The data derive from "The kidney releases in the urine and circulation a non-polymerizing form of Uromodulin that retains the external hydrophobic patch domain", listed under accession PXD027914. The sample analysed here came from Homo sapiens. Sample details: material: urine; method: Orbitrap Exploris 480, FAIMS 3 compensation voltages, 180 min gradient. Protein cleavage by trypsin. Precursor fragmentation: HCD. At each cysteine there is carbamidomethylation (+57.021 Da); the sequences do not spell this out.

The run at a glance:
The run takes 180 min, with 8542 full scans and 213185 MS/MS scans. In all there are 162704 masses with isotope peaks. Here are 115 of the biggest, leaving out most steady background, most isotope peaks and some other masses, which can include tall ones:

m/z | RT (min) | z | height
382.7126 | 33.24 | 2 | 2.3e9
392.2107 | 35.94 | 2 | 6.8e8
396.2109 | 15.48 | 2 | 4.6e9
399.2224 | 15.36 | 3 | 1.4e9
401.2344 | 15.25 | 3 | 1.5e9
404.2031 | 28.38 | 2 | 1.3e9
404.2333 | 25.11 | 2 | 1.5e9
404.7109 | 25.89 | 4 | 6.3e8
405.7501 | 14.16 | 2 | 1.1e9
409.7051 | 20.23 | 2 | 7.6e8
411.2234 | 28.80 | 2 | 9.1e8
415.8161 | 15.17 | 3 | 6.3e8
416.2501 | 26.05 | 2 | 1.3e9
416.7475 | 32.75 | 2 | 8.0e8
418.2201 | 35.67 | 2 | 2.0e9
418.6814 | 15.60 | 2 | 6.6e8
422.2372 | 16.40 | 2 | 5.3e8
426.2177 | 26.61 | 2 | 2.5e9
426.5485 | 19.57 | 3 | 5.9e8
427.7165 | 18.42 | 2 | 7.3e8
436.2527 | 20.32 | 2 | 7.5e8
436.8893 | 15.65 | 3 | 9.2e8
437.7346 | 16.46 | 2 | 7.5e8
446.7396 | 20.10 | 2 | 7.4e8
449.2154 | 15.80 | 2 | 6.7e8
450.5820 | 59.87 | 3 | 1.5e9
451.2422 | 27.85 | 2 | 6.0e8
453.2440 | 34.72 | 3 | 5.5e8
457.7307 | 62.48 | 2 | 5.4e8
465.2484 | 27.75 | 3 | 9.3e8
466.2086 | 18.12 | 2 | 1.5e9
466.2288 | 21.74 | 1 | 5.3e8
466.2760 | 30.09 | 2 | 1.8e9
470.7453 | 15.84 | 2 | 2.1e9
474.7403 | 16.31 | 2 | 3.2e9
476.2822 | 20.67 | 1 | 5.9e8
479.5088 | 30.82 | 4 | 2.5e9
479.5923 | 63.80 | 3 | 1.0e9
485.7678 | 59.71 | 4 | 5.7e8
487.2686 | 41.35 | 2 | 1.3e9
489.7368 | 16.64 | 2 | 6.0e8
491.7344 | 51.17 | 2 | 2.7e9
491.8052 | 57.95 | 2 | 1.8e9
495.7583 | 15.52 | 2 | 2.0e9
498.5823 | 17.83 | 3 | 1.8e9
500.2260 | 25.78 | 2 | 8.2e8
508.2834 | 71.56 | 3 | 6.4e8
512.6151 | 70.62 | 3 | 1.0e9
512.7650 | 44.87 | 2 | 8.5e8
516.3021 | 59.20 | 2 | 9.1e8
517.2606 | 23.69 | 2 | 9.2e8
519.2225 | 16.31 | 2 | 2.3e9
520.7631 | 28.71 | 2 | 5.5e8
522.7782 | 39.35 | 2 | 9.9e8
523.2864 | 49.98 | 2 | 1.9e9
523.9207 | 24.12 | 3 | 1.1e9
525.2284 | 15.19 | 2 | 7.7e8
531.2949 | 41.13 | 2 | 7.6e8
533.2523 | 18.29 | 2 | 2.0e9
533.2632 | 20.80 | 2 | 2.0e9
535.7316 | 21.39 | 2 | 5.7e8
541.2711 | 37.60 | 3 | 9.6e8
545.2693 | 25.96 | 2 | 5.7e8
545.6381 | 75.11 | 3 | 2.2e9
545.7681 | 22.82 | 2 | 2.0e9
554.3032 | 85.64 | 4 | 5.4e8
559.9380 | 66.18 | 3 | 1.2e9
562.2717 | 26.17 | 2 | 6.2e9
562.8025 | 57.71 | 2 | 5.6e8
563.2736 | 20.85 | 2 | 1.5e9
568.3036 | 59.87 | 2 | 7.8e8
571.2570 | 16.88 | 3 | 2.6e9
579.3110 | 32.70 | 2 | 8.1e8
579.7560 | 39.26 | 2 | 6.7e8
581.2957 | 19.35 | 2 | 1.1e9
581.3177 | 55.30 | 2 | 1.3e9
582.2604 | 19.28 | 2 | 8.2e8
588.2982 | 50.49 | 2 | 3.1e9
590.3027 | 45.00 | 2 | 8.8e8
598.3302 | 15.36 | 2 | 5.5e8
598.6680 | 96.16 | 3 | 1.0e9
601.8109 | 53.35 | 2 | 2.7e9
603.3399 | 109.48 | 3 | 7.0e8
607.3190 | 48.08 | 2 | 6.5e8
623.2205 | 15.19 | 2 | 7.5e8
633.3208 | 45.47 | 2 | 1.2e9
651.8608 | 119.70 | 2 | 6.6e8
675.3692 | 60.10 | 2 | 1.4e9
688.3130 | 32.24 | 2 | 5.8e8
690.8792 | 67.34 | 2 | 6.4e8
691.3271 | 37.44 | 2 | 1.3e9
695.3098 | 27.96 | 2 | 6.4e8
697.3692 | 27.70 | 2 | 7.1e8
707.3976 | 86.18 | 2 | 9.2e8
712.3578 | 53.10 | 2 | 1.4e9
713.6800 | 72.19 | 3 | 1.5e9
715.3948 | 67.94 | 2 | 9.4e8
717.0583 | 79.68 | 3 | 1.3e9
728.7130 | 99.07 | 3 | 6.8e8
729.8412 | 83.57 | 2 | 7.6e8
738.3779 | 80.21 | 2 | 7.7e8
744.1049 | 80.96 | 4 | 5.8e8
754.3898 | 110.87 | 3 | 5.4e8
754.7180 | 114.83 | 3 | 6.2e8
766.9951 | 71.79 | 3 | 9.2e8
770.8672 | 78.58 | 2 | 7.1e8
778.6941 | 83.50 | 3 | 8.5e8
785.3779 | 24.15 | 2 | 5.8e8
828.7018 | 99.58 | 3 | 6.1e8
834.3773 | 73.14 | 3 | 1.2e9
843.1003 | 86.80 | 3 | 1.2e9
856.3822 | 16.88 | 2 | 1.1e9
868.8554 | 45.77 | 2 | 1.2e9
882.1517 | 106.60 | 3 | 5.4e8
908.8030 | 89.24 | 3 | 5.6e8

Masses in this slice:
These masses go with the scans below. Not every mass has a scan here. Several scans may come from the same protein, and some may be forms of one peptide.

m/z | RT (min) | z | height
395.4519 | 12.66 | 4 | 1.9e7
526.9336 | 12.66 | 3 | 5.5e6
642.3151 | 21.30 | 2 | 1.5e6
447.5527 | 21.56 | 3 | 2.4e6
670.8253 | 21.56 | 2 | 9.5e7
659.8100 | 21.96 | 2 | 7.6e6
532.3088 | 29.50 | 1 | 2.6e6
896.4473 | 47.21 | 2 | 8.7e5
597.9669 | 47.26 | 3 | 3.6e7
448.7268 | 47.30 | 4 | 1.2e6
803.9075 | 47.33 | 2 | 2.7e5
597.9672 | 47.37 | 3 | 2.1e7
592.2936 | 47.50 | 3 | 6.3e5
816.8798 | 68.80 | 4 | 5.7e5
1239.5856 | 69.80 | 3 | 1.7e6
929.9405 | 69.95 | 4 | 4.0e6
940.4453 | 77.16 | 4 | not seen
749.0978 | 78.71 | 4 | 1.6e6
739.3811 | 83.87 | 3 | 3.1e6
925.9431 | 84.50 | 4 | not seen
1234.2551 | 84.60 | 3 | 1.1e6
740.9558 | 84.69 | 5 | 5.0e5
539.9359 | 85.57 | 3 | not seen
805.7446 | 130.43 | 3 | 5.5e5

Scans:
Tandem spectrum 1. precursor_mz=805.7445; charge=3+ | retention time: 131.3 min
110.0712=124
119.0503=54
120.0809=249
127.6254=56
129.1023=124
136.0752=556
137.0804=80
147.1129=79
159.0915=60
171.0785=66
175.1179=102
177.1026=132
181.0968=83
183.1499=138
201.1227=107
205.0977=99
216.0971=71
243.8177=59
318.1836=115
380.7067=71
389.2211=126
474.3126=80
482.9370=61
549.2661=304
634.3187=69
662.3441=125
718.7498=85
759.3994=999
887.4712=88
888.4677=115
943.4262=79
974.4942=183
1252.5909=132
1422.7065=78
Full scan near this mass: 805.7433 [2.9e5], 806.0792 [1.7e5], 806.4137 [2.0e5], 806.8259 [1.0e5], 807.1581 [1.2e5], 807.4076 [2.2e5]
Assignments:
- y1, 175.12
- y5, 549.27
- y6, 662.34
- y7, 759.40
- y8, 887.47
- y9, 974.49
- y11, 1252.59
- y13, 1422.71
- b2, 205.10
- b3, 318.18
- b4, 389.22
- a2, 177.10
- TV internal, 201.12
- SQ internal, 216.10
- Imm-F, 120.08
- Imm-Y, 136.08
- Imm-Y 13C, 137.08
Ranking:
- GFLALYQTVAVN(+0.98)YSQPISEASR 0.90

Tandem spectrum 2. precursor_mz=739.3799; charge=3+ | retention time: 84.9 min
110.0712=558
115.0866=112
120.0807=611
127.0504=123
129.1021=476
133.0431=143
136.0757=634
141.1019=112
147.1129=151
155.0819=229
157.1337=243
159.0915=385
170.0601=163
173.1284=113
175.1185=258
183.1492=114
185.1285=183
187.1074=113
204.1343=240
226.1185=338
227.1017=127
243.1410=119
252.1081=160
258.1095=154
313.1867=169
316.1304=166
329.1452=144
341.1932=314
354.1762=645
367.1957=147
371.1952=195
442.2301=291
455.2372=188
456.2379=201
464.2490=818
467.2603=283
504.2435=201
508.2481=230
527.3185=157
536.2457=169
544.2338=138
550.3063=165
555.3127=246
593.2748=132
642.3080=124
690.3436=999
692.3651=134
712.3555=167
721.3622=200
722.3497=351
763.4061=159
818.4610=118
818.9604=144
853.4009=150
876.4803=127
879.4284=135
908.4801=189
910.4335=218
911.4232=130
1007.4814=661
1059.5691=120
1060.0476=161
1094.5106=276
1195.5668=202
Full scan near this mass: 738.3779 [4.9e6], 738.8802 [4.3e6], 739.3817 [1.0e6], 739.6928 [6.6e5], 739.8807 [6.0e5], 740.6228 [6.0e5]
Assignments:
- y1, 147.11
- y2, 204.13
- y3, 367.20
- y4, 464.25
- y6, 690.34
- y7, 853.40
- y8, 910.43
- y9, 1007.48
- y9(2+), 504.24
- y10, 1094.51
- y11, 1195.57
- b2, 185.13
- b3, 313.19
- b4, 442.23
- b5, 555.31
- b8, 908.48
- y1-H2O, 129.10
- y2-NH3, 187.11
- y16-NH3(2+), 879.43
- b7-NH3, 763.41
- a2, 157.13
- a5, 527.32
- PG internal, 155.08
- PQ internal, 226.12
- PE internal, 227.10
- QE internal, 258.11
- AQE internal, 329.15
- PQQ internal, 354.18
- LPQQ internal, 467.26
- Imm-Y, 136.08
Ranking:
- LAQELPQQLTSPGYPEPYGK 0.99

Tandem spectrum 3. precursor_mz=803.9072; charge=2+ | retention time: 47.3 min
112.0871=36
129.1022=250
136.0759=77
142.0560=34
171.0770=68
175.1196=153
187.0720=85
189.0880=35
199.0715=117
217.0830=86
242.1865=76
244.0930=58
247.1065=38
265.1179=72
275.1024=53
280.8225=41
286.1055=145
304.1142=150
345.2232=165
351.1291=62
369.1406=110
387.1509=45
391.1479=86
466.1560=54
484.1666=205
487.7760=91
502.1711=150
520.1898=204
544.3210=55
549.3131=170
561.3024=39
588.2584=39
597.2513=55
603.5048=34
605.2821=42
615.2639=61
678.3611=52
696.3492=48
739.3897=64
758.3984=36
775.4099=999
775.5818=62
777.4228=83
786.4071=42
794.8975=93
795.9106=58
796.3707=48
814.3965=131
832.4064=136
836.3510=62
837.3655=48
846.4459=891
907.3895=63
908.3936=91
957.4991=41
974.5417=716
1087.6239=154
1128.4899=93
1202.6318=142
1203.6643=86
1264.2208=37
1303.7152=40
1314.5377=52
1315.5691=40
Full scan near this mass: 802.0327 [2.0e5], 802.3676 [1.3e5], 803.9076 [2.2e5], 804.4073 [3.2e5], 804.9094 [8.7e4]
Assignments:
- y1, 175.12
- y3, 345.22
- y5, 549.31
- y6, 678.36
- y7, 775.41
- y8, 846.45
- y9, 974.54
- y9(2+), 487.78
- y10, 1087.62
- y10(2+), 544.32
- y11, 1202.63
- y12, 1303.72
- y14(2+), 739.39
- b2, 217.08
- b3, 304.11
- b5, 520.19
- b8, 832.41
- y9-NH3, 957.50
- b2-H2O, 199.07
- b3-H2O, 286.11
- b4-H2O, 387.15
- b5-H2O, 502.17
- b6-H2O, 615.26
- b8-H2O, 814.40
- a2, 189.09
- parent-H2O(2+), 794.90
- EG internal, 187.07
- IK internal, 242.19
- SSTD internal, 391.15
- Imm-R-NH3, 112.09
Ranking:
- ESSTDIKAPEGFAVR 0.99

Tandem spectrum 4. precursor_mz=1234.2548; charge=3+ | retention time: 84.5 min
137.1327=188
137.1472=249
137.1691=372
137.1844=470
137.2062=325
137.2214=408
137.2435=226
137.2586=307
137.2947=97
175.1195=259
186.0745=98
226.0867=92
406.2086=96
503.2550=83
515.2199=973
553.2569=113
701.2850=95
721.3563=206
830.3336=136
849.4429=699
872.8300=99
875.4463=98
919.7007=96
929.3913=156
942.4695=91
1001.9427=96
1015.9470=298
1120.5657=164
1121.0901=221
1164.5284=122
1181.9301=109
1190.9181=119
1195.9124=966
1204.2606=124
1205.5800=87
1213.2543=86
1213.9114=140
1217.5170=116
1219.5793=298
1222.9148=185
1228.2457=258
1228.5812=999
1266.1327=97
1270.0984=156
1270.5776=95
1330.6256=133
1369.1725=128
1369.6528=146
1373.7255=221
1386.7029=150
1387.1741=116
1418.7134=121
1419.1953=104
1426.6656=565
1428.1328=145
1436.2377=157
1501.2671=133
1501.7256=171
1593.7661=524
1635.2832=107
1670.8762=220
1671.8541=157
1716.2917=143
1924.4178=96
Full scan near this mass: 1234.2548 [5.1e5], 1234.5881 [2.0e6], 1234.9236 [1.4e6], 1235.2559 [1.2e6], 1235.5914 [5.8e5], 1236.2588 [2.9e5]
Assignments:
- y1, 175.12
- y4, 406.21
- y8, 849.44
- y13, 1373.73
- y16, 1670.88
- y21(2+), 1120.57
- y23(2+), 1266.13
- y25(2+), 1386.70
- y26(2+), 1436.24
- y29(2+), 1593.77
- y32(3+), 1195.91
- b4, 515.22
- b6, 701.29
- b7, 830.33
- b8, 929.39
- b17(2+), 1015.95
- b20(2+), 1164.53
- b24(2+), 1369.17
- b25(2+), 1426.67
- parent-H2O(3+), 1228.25
- parent-NH3(3+), 1228.58
Ranking:
- DRQDGEEVLQCMPVCGRPVTPIAQN(+0.98)QTTLGSSR 0.90

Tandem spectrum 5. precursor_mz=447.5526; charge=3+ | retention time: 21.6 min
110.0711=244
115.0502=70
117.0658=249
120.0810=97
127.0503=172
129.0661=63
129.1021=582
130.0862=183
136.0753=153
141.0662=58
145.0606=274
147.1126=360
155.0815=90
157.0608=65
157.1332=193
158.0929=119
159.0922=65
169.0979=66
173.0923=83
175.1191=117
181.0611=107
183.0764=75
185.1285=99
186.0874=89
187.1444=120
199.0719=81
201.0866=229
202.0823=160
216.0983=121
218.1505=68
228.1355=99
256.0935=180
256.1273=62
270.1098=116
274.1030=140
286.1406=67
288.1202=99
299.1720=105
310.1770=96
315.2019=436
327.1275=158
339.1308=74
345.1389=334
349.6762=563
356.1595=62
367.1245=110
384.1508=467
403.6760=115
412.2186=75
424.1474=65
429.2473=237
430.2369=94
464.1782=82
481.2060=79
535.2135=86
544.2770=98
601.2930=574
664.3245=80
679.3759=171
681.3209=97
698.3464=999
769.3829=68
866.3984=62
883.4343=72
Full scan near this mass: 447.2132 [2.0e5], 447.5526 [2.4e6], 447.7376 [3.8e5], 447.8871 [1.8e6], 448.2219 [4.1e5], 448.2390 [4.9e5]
Assignments:
- y1, 147.11
- y2, 218.15
- y3, 315.20
- y4, 429.25
- y5, 544.28
- y6, 601.29
- y7, 698.35
- y7(2+), 349.68
- y8, 769.38
- b2, 145.06
- b3, 274.10
- b4, 345.14
- y1-H2O, 129.10
- y1-NH3, 130.09
- y4-NH3, 412.22
- y7-NH3, 681.32
- y9-NH3, 866.40
- b2-H2O, 127.05
- b3-H2O, 256.09
- b4-H2O, 327.13
- a2, 117.07
- PG internal, 155.08
- AI-CO internal, 157.13
- NA-CO internal, 158.09
- AP internal, 169.10
- EA-CO internal, 173.09
- EA-H2O internal, 183.08
- AI internal, 185.13
- NA internal, 186.09
- EA internal, 201.09
- IN internal, 228.14
- PGD internal, 270.11
- SEA internal, 288.12
- AIN internal, 299.17
- PGDN internal, 384.15
- PGDNP internal, 481.21
Ranking:
- GSEAINAPGDNPAK 0.99

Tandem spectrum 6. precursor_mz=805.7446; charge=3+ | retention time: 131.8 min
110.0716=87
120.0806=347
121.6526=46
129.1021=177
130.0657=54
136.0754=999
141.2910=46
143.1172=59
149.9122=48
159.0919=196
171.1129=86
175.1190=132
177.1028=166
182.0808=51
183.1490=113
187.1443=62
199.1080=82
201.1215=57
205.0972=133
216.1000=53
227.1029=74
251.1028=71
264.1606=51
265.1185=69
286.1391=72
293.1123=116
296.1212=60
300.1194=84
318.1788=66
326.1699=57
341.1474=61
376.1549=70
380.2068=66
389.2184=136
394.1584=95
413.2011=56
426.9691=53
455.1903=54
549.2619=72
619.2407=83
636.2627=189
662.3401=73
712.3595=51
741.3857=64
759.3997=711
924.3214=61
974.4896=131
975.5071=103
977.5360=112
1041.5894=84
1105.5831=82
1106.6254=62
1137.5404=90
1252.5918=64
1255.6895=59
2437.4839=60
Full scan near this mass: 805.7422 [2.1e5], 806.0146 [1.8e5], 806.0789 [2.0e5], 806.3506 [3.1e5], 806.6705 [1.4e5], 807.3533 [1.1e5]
The same precursor as scan 1. Shared peaks include that scan's b3, b4, y1, y5, y6, y7, y9 and y11.
Assignments:
- y1, 175.12
- y5, 549.26
- y6, 662.34
- y7, 759.40
- y7(2+), 380.21
- y9, 974.49
- y11, 1252.59
- b2, 205.10
- b3, 318.18
- b4, 389.22
- y7-H2O, 741.39
- a2, 177.10
- VA-CO internal, 143.12
- VA internal, 171.11
- TV internal, 201.12
- SQ internal, 216.10
- YS internal, 251.10
- AVN(+0.98) internal, 286.14
- Imm-F, 120.08
- Imm-Y, 136.08
Ranking:
- GFLALYQTVAVN(+0.98)YSQPISEASR 0.85
- something unlisted 0.15

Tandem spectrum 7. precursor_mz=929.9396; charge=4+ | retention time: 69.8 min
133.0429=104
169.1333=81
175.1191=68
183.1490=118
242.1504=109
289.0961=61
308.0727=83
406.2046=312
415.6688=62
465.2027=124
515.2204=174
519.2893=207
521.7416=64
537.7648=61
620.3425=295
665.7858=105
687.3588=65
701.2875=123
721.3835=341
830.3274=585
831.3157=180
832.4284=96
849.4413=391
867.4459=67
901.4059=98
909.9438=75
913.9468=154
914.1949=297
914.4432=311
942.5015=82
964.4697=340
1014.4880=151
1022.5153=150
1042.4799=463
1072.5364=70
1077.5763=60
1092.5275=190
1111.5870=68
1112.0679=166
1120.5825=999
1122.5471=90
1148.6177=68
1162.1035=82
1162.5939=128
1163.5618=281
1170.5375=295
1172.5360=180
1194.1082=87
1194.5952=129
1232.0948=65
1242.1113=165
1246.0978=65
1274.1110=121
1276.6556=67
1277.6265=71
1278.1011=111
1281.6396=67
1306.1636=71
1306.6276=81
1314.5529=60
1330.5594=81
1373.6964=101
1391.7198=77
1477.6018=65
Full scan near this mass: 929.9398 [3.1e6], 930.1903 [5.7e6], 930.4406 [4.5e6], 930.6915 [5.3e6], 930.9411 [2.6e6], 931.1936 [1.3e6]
Against scan 4, the neutral mass is about 15.99 Da heavier. Recurring here: scan 4's b4, b6, b7, y1, y4, y8, y13 and y21(2+). Shifted by that mass, divided by the ion's charge: that scan's b20(2+) to 1172.54, y23(2+) to 1274.11.
Assignments:
- y1, 175.12
- y4, 406.20
- y5, 519.29
- y6, 620.34
- y7, 721.38
- y8, 849.44
- y9, 964.47
- y10, 1092.53
- y11, 1163.56
- y12, 1276.66
- y13, 1373.70
- y13(2+), 687.36
- y18(2+), 942.50
- y19(2+), 1022.52
- y21(2+), 1120.58
- y22(2+), 1194.11
- y23(2+), 1274.11
- b4, 515.22
- b6, 701.29
- b7, 830.33
- b7(2+), 415.67
- b8(2+), 465.20
- b9, 1042.48
- b9(2+), 521.74
- b10, 1170.54
- b11, 1330.56
- b11(2+), 665.79
- b12, 1477.60
- b20(2+), 1172.54
- y10-H2O(2+), 537.76
- y21-NH3(2+), 1112.07
- y23-CH4SO(2+), 1242.11
- a9, 1014.49
- parent-CH4SO(4+), 913.95
- LQ internal, 242.15
- QC internal, 289.10
- CM(+15.99) internal, 308.07
- Imm-C(cam), 133.04
- parent-CH4SO(4+) 13C, 914.19
- parent-CH4SO(4+) 13C2, 914.44
Ranking:
- DRQDGEEVLQCM(+15.99)PVCGRPVTPIAQN(+0.98)QTTLGSSR 0.98

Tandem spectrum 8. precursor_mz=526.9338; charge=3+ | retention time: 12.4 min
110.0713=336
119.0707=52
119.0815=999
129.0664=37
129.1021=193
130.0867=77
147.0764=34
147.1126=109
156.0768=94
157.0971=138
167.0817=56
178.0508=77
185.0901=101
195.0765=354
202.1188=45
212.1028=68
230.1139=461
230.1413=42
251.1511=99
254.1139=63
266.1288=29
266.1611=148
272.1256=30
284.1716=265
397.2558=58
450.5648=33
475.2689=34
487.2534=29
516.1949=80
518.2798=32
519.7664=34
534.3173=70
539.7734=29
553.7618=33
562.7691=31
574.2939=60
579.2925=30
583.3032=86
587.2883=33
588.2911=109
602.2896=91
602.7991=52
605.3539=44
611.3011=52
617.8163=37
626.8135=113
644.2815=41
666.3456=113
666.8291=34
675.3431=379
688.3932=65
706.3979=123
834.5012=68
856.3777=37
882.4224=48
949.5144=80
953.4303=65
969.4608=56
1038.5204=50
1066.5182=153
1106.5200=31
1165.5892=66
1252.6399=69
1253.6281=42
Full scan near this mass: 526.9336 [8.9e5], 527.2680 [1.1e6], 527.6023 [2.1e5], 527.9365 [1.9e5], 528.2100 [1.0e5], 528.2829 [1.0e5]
Assignments:
- y1, 147.11
- y2, 284.17
- y3, 397.26
- y4, 534.32
- y5, 605.35
- y6, 706.40
- y7, 834.50
- y8, 949.51
- y8(2+), 475.27
- y10, 1165.59
- y10(2+), 583.30
- y11, 1252.64
- y11(2+), 626.81
- y12(2+), 675.34
- y12(3+), 450.56
- b2, 230.11
- y1-H2O, 129.10
- y1-NH3, 130.09
- y2-H2O, 266.16
- y6-H2O, 688.39
- y10-H2O(2+), 574.29
- y11-H2O(2+), 617.82
- y12-H2O(2+), 666.35
- y12-NH3(2+), 666.83
- b2-H2O, 212.10
- b8-NH3, 856.38
- a2, 202.12
- PS-CO internal, 157.10
- PS-H2O internal, 167.08
- PS internal, 185.09
- HL internal, 251.15
- PSS-H2O internal, 254.11
- PSS internal, 272.13
- PSSEN(+0.98) internal, 516.19
- Imm-H, 110.07
Ranking:
- TQPSSEN(+0.98)KTAHLHK 0.99

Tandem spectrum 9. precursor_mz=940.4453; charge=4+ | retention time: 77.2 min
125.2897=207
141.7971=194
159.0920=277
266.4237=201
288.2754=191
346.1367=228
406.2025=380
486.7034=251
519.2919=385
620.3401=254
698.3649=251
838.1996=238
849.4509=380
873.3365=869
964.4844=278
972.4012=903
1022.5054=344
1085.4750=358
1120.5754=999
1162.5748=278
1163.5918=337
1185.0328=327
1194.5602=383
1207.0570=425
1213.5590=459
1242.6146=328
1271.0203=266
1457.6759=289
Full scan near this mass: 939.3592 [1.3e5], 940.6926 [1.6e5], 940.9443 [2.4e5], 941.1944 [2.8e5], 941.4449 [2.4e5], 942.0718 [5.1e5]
Assignments:
- y4, 406.20
- y5, 519.29
- y6, 620.34
- y8, 849.45
- y11, 1162.57
- b7, 873.34
- b8, 972.40
- b8(2+), 486.70
- b9, 1085.48
- b10, 1213.56
- b20-H2O(2+), 1185.03
Ranking:
- (+43.01)-DRQDGEEVLQCM(+15.99)PVCGRPVTPIAQNQTTLGSSR 0.25
- something unlisted 0.75

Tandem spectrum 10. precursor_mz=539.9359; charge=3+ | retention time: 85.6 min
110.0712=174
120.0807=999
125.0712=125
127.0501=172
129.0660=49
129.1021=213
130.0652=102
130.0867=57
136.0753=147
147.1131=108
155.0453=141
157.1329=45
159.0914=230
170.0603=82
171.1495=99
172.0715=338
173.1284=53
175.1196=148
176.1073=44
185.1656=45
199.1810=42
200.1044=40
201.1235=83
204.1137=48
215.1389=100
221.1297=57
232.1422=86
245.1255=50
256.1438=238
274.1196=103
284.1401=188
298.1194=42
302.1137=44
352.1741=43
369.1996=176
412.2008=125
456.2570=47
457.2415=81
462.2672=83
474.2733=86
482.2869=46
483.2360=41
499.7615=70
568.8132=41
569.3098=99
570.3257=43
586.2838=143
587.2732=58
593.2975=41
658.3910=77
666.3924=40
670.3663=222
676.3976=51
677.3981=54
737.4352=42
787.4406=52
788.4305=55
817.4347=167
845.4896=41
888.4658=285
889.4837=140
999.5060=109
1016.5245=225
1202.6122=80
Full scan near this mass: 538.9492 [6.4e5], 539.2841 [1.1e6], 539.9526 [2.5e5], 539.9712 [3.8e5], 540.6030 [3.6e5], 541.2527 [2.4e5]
Assignments:
- y1, 175.12
- y2, 232.14
- y3, 369.20
- y4, 482.29
- y5, 569.31
- y6, 670.37
- y7, 817.43
- y8, 888.47
- y9, 1016.52
- y10, 1202.61
- b2, 172.07
- y3-NH3, 352.17
- y9-NH3, 999.51
- y9-H2O(2+), 499.76
- y10-NH3(2+), 593.30
- b2-NH3, 155.05
- b3-NH3, 302.11
- SI-CO internal, 173.13
- QA internal, 200.10
- SI internal, 201.12
- PW-CO internal, 256.14
- PW internal, 284.14
- PWQ internal, 412.20
- PWQA internal, 483.24
- Imm-H, 110.07
- Imm-F, 120.08
- Imm-W, 159.09
Ranking:
- GNFPWQAFTSIHGR 0.99

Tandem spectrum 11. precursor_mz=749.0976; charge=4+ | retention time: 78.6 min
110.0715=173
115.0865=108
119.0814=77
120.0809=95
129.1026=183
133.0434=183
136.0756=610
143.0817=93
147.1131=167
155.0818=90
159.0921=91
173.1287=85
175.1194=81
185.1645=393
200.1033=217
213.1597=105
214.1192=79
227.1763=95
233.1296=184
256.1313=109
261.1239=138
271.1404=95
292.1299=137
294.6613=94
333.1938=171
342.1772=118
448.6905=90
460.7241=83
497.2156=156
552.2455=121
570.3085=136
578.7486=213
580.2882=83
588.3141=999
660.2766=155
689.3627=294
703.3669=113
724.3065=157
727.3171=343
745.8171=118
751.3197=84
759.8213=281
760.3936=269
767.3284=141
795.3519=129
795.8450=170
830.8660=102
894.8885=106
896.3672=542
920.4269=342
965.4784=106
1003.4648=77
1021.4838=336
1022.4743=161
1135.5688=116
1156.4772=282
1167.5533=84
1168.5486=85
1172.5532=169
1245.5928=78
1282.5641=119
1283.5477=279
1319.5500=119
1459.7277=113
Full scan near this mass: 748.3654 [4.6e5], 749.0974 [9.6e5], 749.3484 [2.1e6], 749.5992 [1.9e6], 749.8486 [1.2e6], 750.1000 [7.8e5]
Assignments:
- y1, 147.11
- y2, 333.19
- y5, 588.31
- y5(2+), 294.66
- y6, 689.36
- y7, 760.39
- y8, 920.43
- y8(2+), 460.72
- y9, 1021.48
- b3, 342.18
- b6, 767.33
- b7, 896.37
- b7(2+), 448.69
- b8(2+), 497.22
- b9, 1156.48
- b9(2+), 578.75
- b10, 1319.55
- b10(2+), 660.28
- b11(2+), 724.31
- b12(2+), 759.82
- b13(2+), 795.35
- b14(2+), 830.87
- b16(2+), 894.89
- y1-H2O, 129.10
- y5-H2O, 570.31
- y9-H2O, 1003.46
- y12-NH3, 1245.59
- b12-NH3(2+), 751.32
- AA-CO internal, 115.09
- AA internal, 143.08
- PG internal, 155.08
- QA internal, 200.10
- AAA internal, 214.12
- PY-CO internal, 233.13
- TPG internal, 256.13
- PY internal, 261.12
- QAA internal, 271.14
- YQ internal, 292.13
- PYYQ internal, 552.25
- Imm-H, 110.07
- Imm-C(cam), 133.04
- Imm-Y, 136.08
- Imm-W, 159.09
Ranking:
- VQNHCQEPYYQAAAAGALTCATPGTWK 0.99

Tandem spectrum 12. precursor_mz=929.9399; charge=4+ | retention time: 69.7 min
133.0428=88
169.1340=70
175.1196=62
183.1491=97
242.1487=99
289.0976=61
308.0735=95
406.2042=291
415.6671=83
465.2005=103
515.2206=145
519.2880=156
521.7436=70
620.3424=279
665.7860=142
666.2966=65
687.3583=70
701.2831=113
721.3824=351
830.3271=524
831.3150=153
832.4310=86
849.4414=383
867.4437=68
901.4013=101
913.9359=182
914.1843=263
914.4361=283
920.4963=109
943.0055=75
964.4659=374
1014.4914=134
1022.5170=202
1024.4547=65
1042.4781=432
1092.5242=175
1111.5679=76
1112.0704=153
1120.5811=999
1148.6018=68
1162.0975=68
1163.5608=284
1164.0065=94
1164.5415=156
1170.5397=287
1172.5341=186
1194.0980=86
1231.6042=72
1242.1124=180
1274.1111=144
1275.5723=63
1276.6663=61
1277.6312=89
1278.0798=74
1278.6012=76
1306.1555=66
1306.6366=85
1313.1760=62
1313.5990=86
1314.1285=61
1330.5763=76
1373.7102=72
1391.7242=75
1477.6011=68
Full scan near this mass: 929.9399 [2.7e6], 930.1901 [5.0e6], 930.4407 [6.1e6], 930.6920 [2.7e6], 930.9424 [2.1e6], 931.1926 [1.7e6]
The same precursor as scan 7 and at about the same time. Shared peaks include scan 7's y10, y11, y13, y13(2+), y19(2+), y21(2+), y22(2+) and y23(2+).
Assignments:
- y1, 175.12
- y4, 406.20
- y5, 519.29
- y6, 620.34
- y7, 721.38
- y8, 849.44
- y9, 964.47
- y10, 1092.52
- y11, 1163.56
- y13, 1373.71
- y13(2+), 687.36
- y19(2+), 1022.52
- y21(2+), 1120.58
- y22(2+), 1194.10
- y23(2+), 1274.11
- b4, 515.22
- b6, 701.28
- b7, 830.33
- b7(2+), 415.67
- b8(2+), 465.20
- b9, 1042.48
- b9(2+), 521.74
- b10, 1170.54
- b11, 1330.58
- b11(2+), 665.79
- b12, 1477.60
- b20(2+), 1172.53
- y21-H2O(2+), 1111.57
- y21-NH3(2+), 1112.07
- y22-CH4SO(2+), 1162.10
- y23-CH4SO(2+), 1242.11
- b20-NH3(2+), 1164.01
- a9, 1014.49
- parent-CH4SO(4+), 913.94
- LQ internal, 242.15
- QC internal, 289.10
- CM(+15.99) internal, 308.07
- Imm-C(cam), 133.04
- parent-CH4SO(4+) 13C, 914.18
- parent-CH4SO(4+) 13C2, 914.44
Ranking:
- DRQDGEEVLQCM(+15.99)PVCGRPVTPIAQN(+0.98)QTTLGSSR 0.98

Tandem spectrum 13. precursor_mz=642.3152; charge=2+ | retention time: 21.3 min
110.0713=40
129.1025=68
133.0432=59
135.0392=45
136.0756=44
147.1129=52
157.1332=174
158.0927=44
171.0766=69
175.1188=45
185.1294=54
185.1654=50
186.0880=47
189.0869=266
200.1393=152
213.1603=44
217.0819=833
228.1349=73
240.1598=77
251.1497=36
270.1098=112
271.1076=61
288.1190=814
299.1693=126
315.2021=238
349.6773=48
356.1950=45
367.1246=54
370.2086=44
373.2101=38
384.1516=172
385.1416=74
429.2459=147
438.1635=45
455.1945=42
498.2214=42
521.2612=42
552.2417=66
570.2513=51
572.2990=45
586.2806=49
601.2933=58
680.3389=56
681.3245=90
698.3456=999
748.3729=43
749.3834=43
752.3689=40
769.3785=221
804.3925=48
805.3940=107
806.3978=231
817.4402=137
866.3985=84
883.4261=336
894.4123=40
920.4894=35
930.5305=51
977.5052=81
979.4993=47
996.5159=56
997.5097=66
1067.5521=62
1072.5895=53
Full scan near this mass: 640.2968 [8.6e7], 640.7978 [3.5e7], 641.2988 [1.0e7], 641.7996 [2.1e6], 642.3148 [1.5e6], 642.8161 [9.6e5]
Compared with scan 5, this peptide measures about 57.02 Da lighter. The peaks in common include scan 5's y1, y3, y4, y6, y7, y7(2+) and y8. Moved by the same mass: that scan's b3 to 217.08 (b2 here), b4 to 288.12 (b3 here).
Assignments:
- y1, 147.11
- y3, 315.20
- y4, 429.25
- y6, 601.29
- y7, 698.35
- y7(2+), 349.68
- y8, 769.38
- y9, 883.43
- y10, 996.52
- y11, 1067.55
- b2, 217.08
- b3, 288.12
- b6, 586.28
- y1-H2O, 129.10
- y2-H2O, 200.14
- y7-H2O, 680.34
- y7-NH3, 681.32
- y9-NH3, 866.40
- b3-H2O, 270.11
- b5-NH3, 498.22
- a2, 189.09
- AI-CO internal, 157.13
- NA-CO internal, 158.09
- AI internal, 185.13
- NA internal, 186.09
- IN internal, 228.13
- AIN internal, 299.17
- AINA internal, 370.21
- PGDN internal, 384.15
- PGDNPA internal, 552.24
Ranking:
- SEAINAPGDNPAK 0.99

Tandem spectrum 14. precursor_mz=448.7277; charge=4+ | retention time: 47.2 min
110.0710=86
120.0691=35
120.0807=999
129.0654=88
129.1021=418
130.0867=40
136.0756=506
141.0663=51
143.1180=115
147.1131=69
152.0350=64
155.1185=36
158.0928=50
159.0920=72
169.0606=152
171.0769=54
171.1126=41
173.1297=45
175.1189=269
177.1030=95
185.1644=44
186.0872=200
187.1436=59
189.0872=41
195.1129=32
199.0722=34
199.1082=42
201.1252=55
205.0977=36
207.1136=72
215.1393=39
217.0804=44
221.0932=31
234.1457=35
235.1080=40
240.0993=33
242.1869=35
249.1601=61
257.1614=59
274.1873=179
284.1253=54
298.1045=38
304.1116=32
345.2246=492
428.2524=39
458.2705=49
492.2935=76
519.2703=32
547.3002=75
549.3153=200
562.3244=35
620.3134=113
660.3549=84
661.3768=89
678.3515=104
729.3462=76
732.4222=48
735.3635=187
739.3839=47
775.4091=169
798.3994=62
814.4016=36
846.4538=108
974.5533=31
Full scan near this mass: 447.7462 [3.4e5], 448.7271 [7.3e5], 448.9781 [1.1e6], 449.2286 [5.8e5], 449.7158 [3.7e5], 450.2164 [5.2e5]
Against scan 3, the neutral mass is about 185.08 Da heavier. The two peak together, so the shorter may have broken off the longer in the ion source. Shared peaks include that scan's y1, y3, y5, y6, y7, y8 and y14(2+).
Assignments:
- y1, 175.12
- y2, 274.19
- y3, 345.22
- y4, 492.29
- y5, 549.32
- y6, 678.35
- y7, 775.41
- y8, 846.45
- y14(2+), 739.38
- b2, 186.09
- y2-NH3, 257.16
- b2-NH3, 169.06
- b3-NH3, 298.10
- a2, 158.09
- AV-CO internal, 143.12
- ST-H2O internal, 171.08
- AV internal, 171.11
- GF-CO internal, 177.10
- ST internal, 189.09
- ES-H2O internal, 199.07
- GF internal, 205.10
- ES internal, 217.08
- IK internal, 242.19
- PEG internal, 284.13
- ESS internal, 304.11
- DIKA internal, 428.25
- Imm-F, 120.08
Ranking:
- GQESSTDIKAPEGFAVR 0.99

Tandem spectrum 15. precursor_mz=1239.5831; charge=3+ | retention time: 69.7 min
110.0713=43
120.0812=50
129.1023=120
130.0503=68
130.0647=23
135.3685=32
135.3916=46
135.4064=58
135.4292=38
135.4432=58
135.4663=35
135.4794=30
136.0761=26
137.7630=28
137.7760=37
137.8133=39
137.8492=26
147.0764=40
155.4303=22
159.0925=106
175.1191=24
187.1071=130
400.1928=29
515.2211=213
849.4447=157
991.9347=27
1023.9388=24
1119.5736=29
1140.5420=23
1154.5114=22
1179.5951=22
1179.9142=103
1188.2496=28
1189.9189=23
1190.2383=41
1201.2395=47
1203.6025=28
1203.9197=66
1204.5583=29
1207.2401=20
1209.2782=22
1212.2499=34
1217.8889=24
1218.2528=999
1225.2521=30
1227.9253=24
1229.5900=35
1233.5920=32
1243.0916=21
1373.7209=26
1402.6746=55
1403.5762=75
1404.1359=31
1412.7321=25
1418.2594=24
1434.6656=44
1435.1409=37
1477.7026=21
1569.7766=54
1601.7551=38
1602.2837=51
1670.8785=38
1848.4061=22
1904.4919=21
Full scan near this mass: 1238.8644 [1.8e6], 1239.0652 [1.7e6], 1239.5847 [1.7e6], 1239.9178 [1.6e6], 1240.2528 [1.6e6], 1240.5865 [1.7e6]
The same neutral mass as scan 7, at another charge and at about the same time. The peaks in common include that scan's b4, y1, y8 and y13.
Assignments:
- y1, 175.12
- y8, 849.44
- y13, 1373.72
- y16, 1670.88
- y29(2+), 1601.76
- y32(3+), 1201.24
- b3, 400.19
- b4, 515.22
- b17(2+), 1023.94
- b25(2+), 1434.67
- y29-CH4SO(2+), 1569.78
- parent-CH4SO(3+), 1218.25
- parent-H2O(3+), 1233.59
Ranking:
- DRQDGEEVLQCM(+15.99)PVCGRPVTPIAQN(+0.98)QTTLGSSR 0.60
- something unlisted 0.40

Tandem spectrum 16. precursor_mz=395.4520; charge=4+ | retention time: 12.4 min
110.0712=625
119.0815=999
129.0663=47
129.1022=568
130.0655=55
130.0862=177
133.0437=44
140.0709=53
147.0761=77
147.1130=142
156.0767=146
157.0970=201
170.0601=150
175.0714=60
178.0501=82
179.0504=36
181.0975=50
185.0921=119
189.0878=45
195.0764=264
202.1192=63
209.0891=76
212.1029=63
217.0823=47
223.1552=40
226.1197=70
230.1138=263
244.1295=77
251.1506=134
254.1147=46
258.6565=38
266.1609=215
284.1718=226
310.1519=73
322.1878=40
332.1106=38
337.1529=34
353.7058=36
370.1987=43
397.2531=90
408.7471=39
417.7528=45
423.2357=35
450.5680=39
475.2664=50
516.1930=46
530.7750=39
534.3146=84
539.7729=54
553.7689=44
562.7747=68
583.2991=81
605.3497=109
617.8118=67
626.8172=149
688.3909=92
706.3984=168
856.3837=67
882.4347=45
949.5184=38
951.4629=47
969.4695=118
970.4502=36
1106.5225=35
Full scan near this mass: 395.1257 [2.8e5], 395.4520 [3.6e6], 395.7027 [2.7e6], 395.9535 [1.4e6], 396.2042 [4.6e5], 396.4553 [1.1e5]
The same neutral mass as scan 8, in a different charge state and at about the same time. The peaks in common include that scan's y4, y5, y6, y8, y8(2+), y10(2+), y11(2+) and y12(3+).
Assignments:
- y1, 147.11
- y2, 284.17
- y3, 397.25
- y4, 534.31
- y5, 605.35
- y6, 706.40
- y6(2+), 353.71
- y7(2+), 417.75
- y8, 949.52
- y8(2+), 475.27
- y10(2+), 583.30
- y11(2+), 626.82
- y12(3+), 450.57
- b2, 230.11
- y1-H2O, 129.10
- y1-NH3, 130.09
- y2-H2O, 266.16
- y6-H2O, 688.39
- y7-H2O(2+), 408.75
- y9-H2O(2+), 530.78
- y11-H2O(2+), 617.81
- b2-H2O, 212.10
- b8-NH3, 856.38
- a2, 202.12
- TAH internal, 310.15
- AHL internal, 322.19
- SEN(+0.98) internal, 332.11
- TAHL internal, 423.24
- PSSEN(+0.98) internal, 516.19
- Imm-H, 110.07
Ranking:
- TQPSSEN(+0.98)KTAHLHK 0.99

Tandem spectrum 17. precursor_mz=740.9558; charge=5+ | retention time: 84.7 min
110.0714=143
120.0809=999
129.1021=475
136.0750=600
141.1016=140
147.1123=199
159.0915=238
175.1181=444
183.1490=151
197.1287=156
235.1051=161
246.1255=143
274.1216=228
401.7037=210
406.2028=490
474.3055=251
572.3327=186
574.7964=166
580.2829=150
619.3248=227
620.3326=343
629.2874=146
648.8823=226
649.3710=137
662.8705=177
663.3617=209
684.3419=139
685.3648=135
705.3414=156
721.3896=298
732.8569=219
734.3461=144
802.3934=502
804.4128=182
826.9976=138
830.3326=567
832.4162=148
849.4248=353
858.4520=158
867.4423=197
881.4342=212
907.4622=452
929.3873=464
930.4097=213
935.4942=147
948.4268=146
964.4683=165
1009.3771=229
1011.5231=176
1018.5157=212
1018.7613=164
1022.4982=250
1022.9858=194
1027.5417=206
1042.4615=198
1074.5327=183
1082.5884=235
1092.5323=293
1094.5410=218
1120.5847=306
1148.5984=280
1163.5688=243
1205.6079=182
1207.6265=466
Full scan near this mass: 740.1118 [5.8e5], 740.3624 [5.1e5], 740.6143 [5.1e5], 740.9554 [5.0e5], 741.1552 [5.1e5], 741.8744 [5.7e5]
Same neutral mass as scan 4, at another charge and at about the same time. Recurring here: that scan's b7, b8, y1, y4 and y21(2+).
Assignments:
- y1, 175.12
- y4, 406.20
- y6, 620.33
- y7, 721.39
- y9, 964.47
- y10, 1092.53
- y11, 1163.57
- y19(2+), 1022.50
- y21(2+), 1120.58
- b7, 830.33
- b8, 929.39
- b9, 1042.46
- y8-NH3, 832.42
- y10-H2O, 1074.53
Ranking:
- DRQDGEEVLQCMPVCGRPVTPIAQN(+0.98)QTTLGSSR 0.70
- DRQDGEEVLQCMPVCGRPVTPIAQNQ(+0.98)TTLGSSR 0.20
- something unlisted 0.10

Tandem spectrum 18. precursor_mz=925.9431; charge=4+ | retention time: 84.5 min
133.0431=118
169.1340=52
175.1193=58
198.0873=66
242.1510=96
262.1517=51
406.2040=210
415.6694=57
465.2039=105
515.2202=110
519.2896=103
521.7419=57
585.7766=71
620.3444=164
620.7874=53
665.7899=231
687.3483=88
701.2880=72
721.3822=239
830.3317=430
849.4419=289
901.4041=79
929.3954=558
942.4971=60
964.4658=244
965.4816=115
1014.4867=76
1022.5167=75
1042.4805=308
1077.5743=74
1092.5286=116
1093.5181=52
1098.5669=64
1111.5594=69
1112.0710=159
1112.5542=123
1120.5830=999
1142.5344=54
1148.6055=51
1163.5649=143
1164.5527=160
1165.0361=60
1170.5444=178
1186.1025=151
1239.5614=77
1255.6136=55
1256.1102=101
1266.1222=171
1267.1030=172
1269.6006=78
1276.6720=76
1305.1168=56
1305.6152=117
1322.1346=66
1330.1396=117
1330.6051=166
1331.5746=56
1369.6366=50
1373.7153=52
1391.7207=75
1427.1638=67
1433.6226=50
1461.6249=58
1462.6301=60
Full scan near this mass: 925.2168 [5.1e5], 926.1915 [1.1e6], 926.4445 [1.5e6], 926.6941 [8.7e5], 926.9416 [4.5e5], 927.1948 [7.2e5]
Same neutral mass as scan 4, in a different charge state and at about the same time. Shared peaks include that scan's b8, b20(2+), y1, y4, y8, y13, y21(2+) and y23(2+).
Assignments:
- y1, 175.12
- y2, 262.15
- y4, 406.20
- y5, 519.29
- y6, 620.34
- y7, 721.38
- y8, 849.44
- y9, 964.47
- y10, 1092.53
- y11, 1163.56
- y12, 1276.67
- y13, 1373.72
- y13(2+), 687.35
- y18(2+), 942.50
- y19(2+), 1022.52
- y21(2+), 1120.58
- y22(2+), 1186.10
- y23(2+), 1266.12
- y24(2+), 1330.14
- b4, 515.22
- b6, 701.29
- b7, 830.33
- b7(2+), 415.67
- b8, 929.40
- b8(2+), 465.20
- b9, 1042.48
- b9(2+), 521.74
- b10, 1170.54
- b10(2+), 585.78
- b11(2+), 665.79
- b12, 1461.62
- b20(2+), 1164.55
- b22(2+), 1269.60
- b23(2+), 1305.12
- y21-H2O(2+), 1111.56
- y21-NH3(2+), 1112.07
- a8, 901.40
- a9, 1014.49
- a12, 1433.62
- LQ internal, 242.15
- Imm-C(cam), 133.04
- b23(2+) 13C, 1305.62
- b12 13C, 1462.63
Ranking:
- DRQDGEEVLQCMPVCGRPVTPIAQN(+0.98)QTTLGSSR 0.90
- DRQDGEEVLQCMPVCGRPVTPIAQ(+0.98)NQTTLGSSR 0.05

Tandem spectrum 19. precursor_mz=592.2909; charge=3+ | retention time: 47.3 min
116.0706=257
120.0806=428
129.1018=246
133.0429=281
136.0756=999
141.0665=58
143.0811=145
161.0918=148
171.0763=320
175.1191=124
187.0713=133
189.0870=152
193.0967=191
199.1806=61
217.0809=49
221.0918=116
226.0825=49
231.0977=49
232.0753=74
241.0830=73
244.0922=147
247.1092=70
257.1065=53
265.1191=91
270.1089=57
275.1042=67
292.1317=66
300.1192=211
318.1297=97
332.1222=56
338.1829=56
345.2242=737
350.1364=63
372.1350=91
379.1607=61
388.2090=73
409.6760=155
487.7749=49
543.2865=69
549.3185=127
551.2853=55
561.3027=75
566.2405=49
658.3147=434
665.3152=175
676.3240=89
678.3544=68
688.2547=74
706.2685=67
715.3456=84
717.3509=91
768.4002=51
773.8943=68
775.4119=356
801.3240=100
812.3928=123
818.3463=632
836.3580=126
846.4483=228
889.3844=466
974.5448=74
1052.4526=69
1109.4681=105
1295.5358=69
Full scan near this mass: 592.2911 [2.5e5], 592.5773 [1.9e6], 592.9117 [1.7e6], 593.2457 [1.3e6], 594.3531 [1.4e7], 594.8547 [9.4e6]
Relative to scan 14, this peptide measures about 17.03 Da lighter. The peaks in common include that scan's y1, y3, y5, y6, y7 and y8.
Assignments:
- y1, 175.12
- y3, 345.22
- y5, 549.32
- y6, 678.35
- y7, 775.41
- y7(2+), 388.21
- y8, 846.45
- y9, 974.54
- y9(2+), 487.77
- b8, 801.32
- a2, 141.07
- a3, 270.11
- Imm-F, 120.08
Ranking:
- GQ(-17.03)ESSTDIKAPEGFAVR 0.65
- something unlisted 0.35

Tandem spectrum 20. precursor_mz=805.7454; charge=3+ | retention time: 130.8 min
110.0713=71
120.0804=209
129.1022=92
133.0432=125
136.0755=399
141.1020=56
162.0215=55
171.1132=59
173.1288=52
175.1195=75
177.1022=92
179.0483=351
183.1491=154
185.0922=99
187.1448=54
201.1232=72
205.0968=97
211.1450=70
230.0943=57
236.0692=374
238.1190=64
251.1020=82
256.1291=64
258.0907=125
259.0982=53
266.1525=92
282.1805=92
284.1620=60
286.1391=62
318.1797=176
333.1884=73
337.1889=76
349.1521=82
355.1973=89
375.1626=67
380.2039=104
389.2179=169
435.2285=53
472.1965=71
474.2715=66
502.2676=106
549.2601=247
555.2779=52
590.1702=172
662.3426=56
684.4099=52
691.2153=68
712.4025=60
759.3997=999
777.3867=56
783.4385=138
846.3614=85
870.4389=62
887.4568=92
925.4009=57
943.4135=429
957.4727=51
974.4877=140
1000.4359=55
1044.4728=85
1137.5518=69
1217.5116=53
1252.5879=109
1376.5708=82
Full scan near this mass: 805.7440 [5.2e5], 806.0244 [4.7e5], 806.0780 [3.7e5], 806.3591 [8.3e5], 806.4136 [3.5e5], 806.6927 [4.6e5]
The same precursor as scan 6. Shared peaks include scan 6's b4, y1, y5, y6, y7, y7(2+), y9 and y11.
Assignments:
- y1, 175.12
- y3, 333.19
- y5, 549.26
- y6, 662.34
- y7, 759.40
- y7(2+), 380.20
- y8, 887.46
- y9, 974.49
- y10, 1137.55
- y11, 1252.59
- y17(2+), 957.47
- b2, 205.10
- b3, 318.18
- b4, 389.22
- y8-NH3, 870.44
- y8-H2O(2+), 435.23
- a2, 177.10
- VA internal, 171.11
- TV-CO internal, 173.13
- PI-CO internal, 183.15
- TV internal, 201.12
- PI internal, 211.15
- YS internal, 251.10
- AVN(+0.98) internal, 286.14
- Imm-F, 120.08
- Imm-Y, 136.08
Ranking:
- GFLALYQTVAVN(+0.98)YSQPISEASR 0.90
- GFLALYQ(+0.98)TVAVNYSQPISEASR 0.10

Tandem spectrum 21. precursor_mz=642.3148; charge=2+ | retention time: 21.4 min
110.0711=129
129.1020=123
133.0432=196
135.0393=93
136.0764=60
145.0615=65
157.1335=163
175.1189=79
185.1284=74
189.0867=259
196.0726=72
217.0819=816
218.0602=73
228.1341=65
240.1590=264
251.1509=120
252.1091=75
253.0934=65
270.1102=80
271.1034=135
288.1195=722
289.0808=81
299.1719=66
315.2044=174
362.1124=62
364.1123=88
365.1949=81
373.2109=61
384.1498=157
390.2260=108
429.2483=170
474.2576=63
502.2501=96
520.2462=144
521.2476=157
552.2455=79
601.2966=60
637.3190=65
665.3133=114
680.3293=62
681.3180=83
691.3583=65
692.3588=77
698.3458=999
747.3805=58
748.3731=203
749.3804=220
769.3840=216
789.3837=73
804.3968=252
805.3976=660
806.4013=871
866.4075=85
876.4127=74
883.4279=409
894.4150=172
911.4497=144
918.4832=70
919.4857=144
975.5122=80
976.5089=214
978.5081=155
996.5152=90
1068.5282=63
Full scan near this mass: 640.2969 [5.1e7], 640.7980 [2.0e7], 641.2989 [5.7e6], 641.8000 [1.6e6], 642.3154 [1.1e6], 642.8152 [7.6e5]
Same precursor as scan 13 and at about the same time. Recurring here: that scan's b3, y3, y4, y6, y7, y8, y9 and y10.
Assignments:
- y3, 315.20
- y4, 429.25
- y6, 601.30
- y7, 698.35
- y8, 769.38
- y9, 883.43
- y10, 996.52
- b2, 217.08
- b3, 288.12
- y1-H2O, 129.10
- y7-H2O, 680.33
- y7-NH3, 681.32
- y9-NH3, 866.41
- y10-H2O, 978.51
- b3-H2O, 270.11
- a2, 189.09
- AI-CO internal, 157.13
- AI internal, 185.13
- IN internal, 228.13
- AIN internal, 299.17
- PGDN internal, 384.15
- PGDNPA internal, 552.25
Ranking:
- SEAINAPGDNPAK 0.99

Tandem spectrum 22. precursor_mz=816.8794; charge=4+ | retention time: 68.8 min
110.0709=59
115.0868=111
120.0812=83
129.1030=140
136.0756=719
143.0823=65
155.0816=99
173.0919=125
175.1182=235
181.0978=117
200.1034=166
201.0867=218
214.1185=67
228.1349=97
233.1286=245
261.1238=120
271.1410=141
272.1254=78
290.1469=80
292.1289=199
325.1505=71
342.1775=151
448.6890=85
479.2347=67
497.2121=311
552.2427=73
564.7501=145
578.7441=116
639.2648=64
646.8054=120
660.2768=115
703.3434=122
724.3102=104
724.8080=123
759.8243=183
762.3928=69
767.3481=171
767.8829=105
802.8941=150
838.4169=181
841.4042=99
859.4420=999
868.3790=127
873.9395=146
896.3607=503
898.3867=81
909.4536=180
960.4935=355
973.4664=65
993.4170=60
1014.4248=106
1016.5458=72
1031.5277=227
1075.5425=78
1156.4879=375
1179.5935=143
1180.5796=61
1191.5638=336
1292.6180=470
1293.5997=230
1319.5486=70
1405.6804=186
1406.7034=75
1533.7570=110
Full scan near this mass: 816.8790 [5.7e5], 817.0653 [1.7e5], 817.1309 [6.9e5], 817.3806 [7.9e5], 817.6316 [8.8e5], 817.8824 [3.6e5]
Against scan 11, the neutral mass is about 271.13 Da heavier. Shared peaks include that scan's b7(2+), b8(2+), b9, b9(2+), b10, b10(2+), b11(2+) and b12(2+). Moved by the same mass: that scan's y5 to 859.44 (y7 here), y6 to 960.49 (y8 here), y7 to 1031.53 (y9 here), y8 to 1191.56 (y10 here), y9 to 1292.62 (y11 here).
Assignments:
- y1, 175.12
- y2, 290.15
- y6, 762.39
- y7, 859.44
- y8, 960.49
- y9, 1031.53
- y10, 1191.56
- y11, 1292.62
- y11(2+), 646.81
- y12, 1405.68
- y12(2+), 703.34
- y14, 1533.76
- y15(2+), 802.89
- y16(2+), 838.42
- y17(2+), 873.94
- y18(2+), 909.45
- y19(2+), 973.47
- b2, 228.13
- b3, 342.18
- b4, 479.23
- b5, 639.26
- b7, 896.36
- b7(2+), 448.69
- b8, 993.42
- b8(2+), 497.21
- b9, 1156.49
- b9(2+), 578.74
- b10, 1319.55
- b10(2+), 660.28
- b11(2+), 724.31
- b12(2+), 759.82
- b3-NH3, 325.15
- a7, 868.38
- AA-CO internal, 115.09
- AA internal, 143.08
- PG internal, 155.08
- AT internal, 173.09
- QA internal, 200.10
- AAA internal, 214.12
- PY-CO internal, 233.13
- PY internal, 261.12
- QAA internal, 271.14
- YQ internal, 292.13
- PYYQ internal, 552.24
- Imm-H, 110.07
- Imm-Y, 136.08
- b11(2+) 13C, 724.81
Ranking:
- VQNHCQEPYYQAAAAGALTCATPGTWKDR 0.99

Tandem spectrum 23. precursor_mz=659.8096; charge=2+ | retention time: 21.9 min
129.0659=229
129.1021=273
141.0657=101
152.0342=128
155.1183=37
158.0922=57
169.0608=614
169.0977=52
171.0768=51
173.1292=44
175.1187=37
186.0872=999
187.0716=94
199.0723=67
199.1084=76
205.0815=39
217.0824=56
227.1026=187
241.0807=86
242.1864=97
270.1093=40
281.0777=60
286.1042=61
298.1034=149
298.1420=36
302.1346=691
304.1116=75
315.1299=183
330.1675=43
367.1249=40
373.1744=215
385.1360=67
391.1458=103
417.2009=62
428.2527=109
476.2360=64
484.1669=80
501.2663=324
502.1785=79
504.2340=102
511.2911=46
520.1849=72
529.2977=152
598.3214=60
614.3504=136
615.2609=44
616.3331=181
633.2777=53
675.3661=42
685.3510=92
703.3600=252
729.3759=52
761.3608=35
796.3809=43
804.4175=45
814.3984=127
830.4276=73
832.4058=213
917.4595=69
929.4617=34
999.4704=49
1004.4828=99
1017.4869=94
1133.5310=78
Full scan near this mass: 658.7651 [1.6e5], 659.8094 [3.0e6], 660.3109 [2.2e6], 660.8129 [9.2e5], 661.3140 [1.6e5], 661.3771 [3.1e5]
Relative to scan 14, the neutral mass is about 473.28 Da lighter. Recurring here: scan 14's b2. Shifted by that mass: that scan's y6 to 205.08 (y2 here), y7 to 302.13 (y3 here), y8 to 373.17 (y4 here).
Assignments:
- y2, 205.08
- y3, 302.13
- y4, 373.17
- y5, 501.27
- y6, 614.35
- y7, 729.38
- y8, 830.43
- y9, 917.46
- y10, 1004.48
- y11, 1133.53
- b2, 186.09
- b3, 315.13
- b10, 1017.49
- y2-H2O, 187.07
- b2-NH3, 169.06
- b3-NH3, 298.10
- b4-NH3, 385.14
- b10-H2O, 999.47
- a2, 158.09
- AP internal, 169.10
- ES-H2O internal, 199.07
- PE-CO internal, 199.11
- ES internal, 217.08
- PE internal, 227.10
- IK internal, 242.19
- ESS-H2O internal, 286.10
- APE internal, 298.14
- ESS internal, 304.11
- TDI internal, 330.17
- SSTD internal, 391.15
- STDI internal, 417.20
- DIKA internal, 428.25
Ranking:
- GQESSTDIKAPEG 0.99

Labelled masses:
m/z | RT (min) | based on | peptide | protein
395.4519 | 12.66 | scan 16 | TQPSSEN(+0.98)KTAHLHK | C1RL
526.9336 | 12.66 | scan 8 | TQPSSEN(+0.98)KTAHLHK | C1RL
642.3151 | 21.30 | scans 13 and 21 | SEAINAPGDNPAK | C1RL
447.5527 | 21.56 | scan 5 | GSEAINAPGDNPAK | C1RL
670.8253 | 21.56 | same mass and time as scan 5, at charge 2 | GSEAINAPGDNPAK | C1RL
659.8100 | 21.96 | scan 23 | GQESSTDIKAPEG | C1RL
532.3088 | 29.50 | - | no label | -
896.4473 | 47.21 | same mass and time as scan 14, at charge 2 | GQESSTDIKAPEGFAVR | C1RL
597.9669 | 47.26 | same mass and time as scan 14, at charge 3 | GQESSTDIKAPEGFAVR | C1RL
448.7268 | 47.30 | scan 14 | GQESSTDIKAPEGFAVR | C1RL
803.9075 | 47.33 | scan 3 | ESSTDIKAPEGFAVR | C1RL
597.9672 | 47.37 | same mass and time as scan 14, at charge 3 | GQESSTDIKAPEGFAVR | C1RL
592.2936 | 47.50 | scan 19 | GQ(-17.03)ESSTDIKAPEGFAVR (uncertain) | C1RL, if the peptide is right
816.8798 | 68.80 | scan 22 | VQNHCQEPYYQAAAAGALTCATPGTWKDR | C1RL
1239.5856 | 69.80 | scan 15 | DRQDGEEVLQCM(+15.99)PVCGRPVTPIAQN(+0.98)QTTLGSSR (uncertain) | C1RL, if the peptide is right
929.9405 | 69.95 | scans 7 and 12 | DRQDGEEVLQCM(+15.99)PVCGRPVTPIAQN(+0.98)QTTLGSSR | C1RL
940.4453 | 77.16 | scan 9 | (+43.01)-DRQDGEEVLQCM(+15.99)PVCGRPVTPIAQNQTTLGSSR (only a guess) | C1RL, if the peptide is right
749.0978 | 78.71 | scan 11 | VQNHCQEPYYQAAAAGALTCATPGTWK | C1RL
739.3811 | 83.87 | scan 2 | LAQELPQQLTSPGYPEPYGK | C1RL
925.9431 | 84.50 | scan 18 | DRQDGEEVLQCMPVCGRPVTPIAQN(+0.98)QTTLGSSR (site uncertain) | C1RL
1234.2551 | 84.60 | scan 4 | DRQDGEEVLQCMPVCGRPVTPIAQN(+0.98)QTTLGSSR | C1RL
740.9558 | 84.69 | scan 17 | DRQDGEEVLQCMPVCGRPVTPIAQN(+0.98)QTTLGSSR (site uncertain) | C1RL
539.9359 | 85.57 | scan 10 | GNFPWQAFTSIHGR | C1RL
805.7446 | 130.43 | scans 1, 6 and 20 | GFLALYQTVAVN(+0.98)YSQPISEASR | C1RL

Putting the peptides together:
- Scans 1, 2, 3, 4, 5, 6, 7, 8, 10, 11, 12, 13, 14, 16, 17, 18, 20, 21, 22 and 23: 12 peptides of Complement C1r subcomponent-like protein (C1RL, Q9NZP8). These scans cover residues 44-80, 141-250 and 254-267 of its 487 residues. Scans 9, 15 and 19 may belong here too.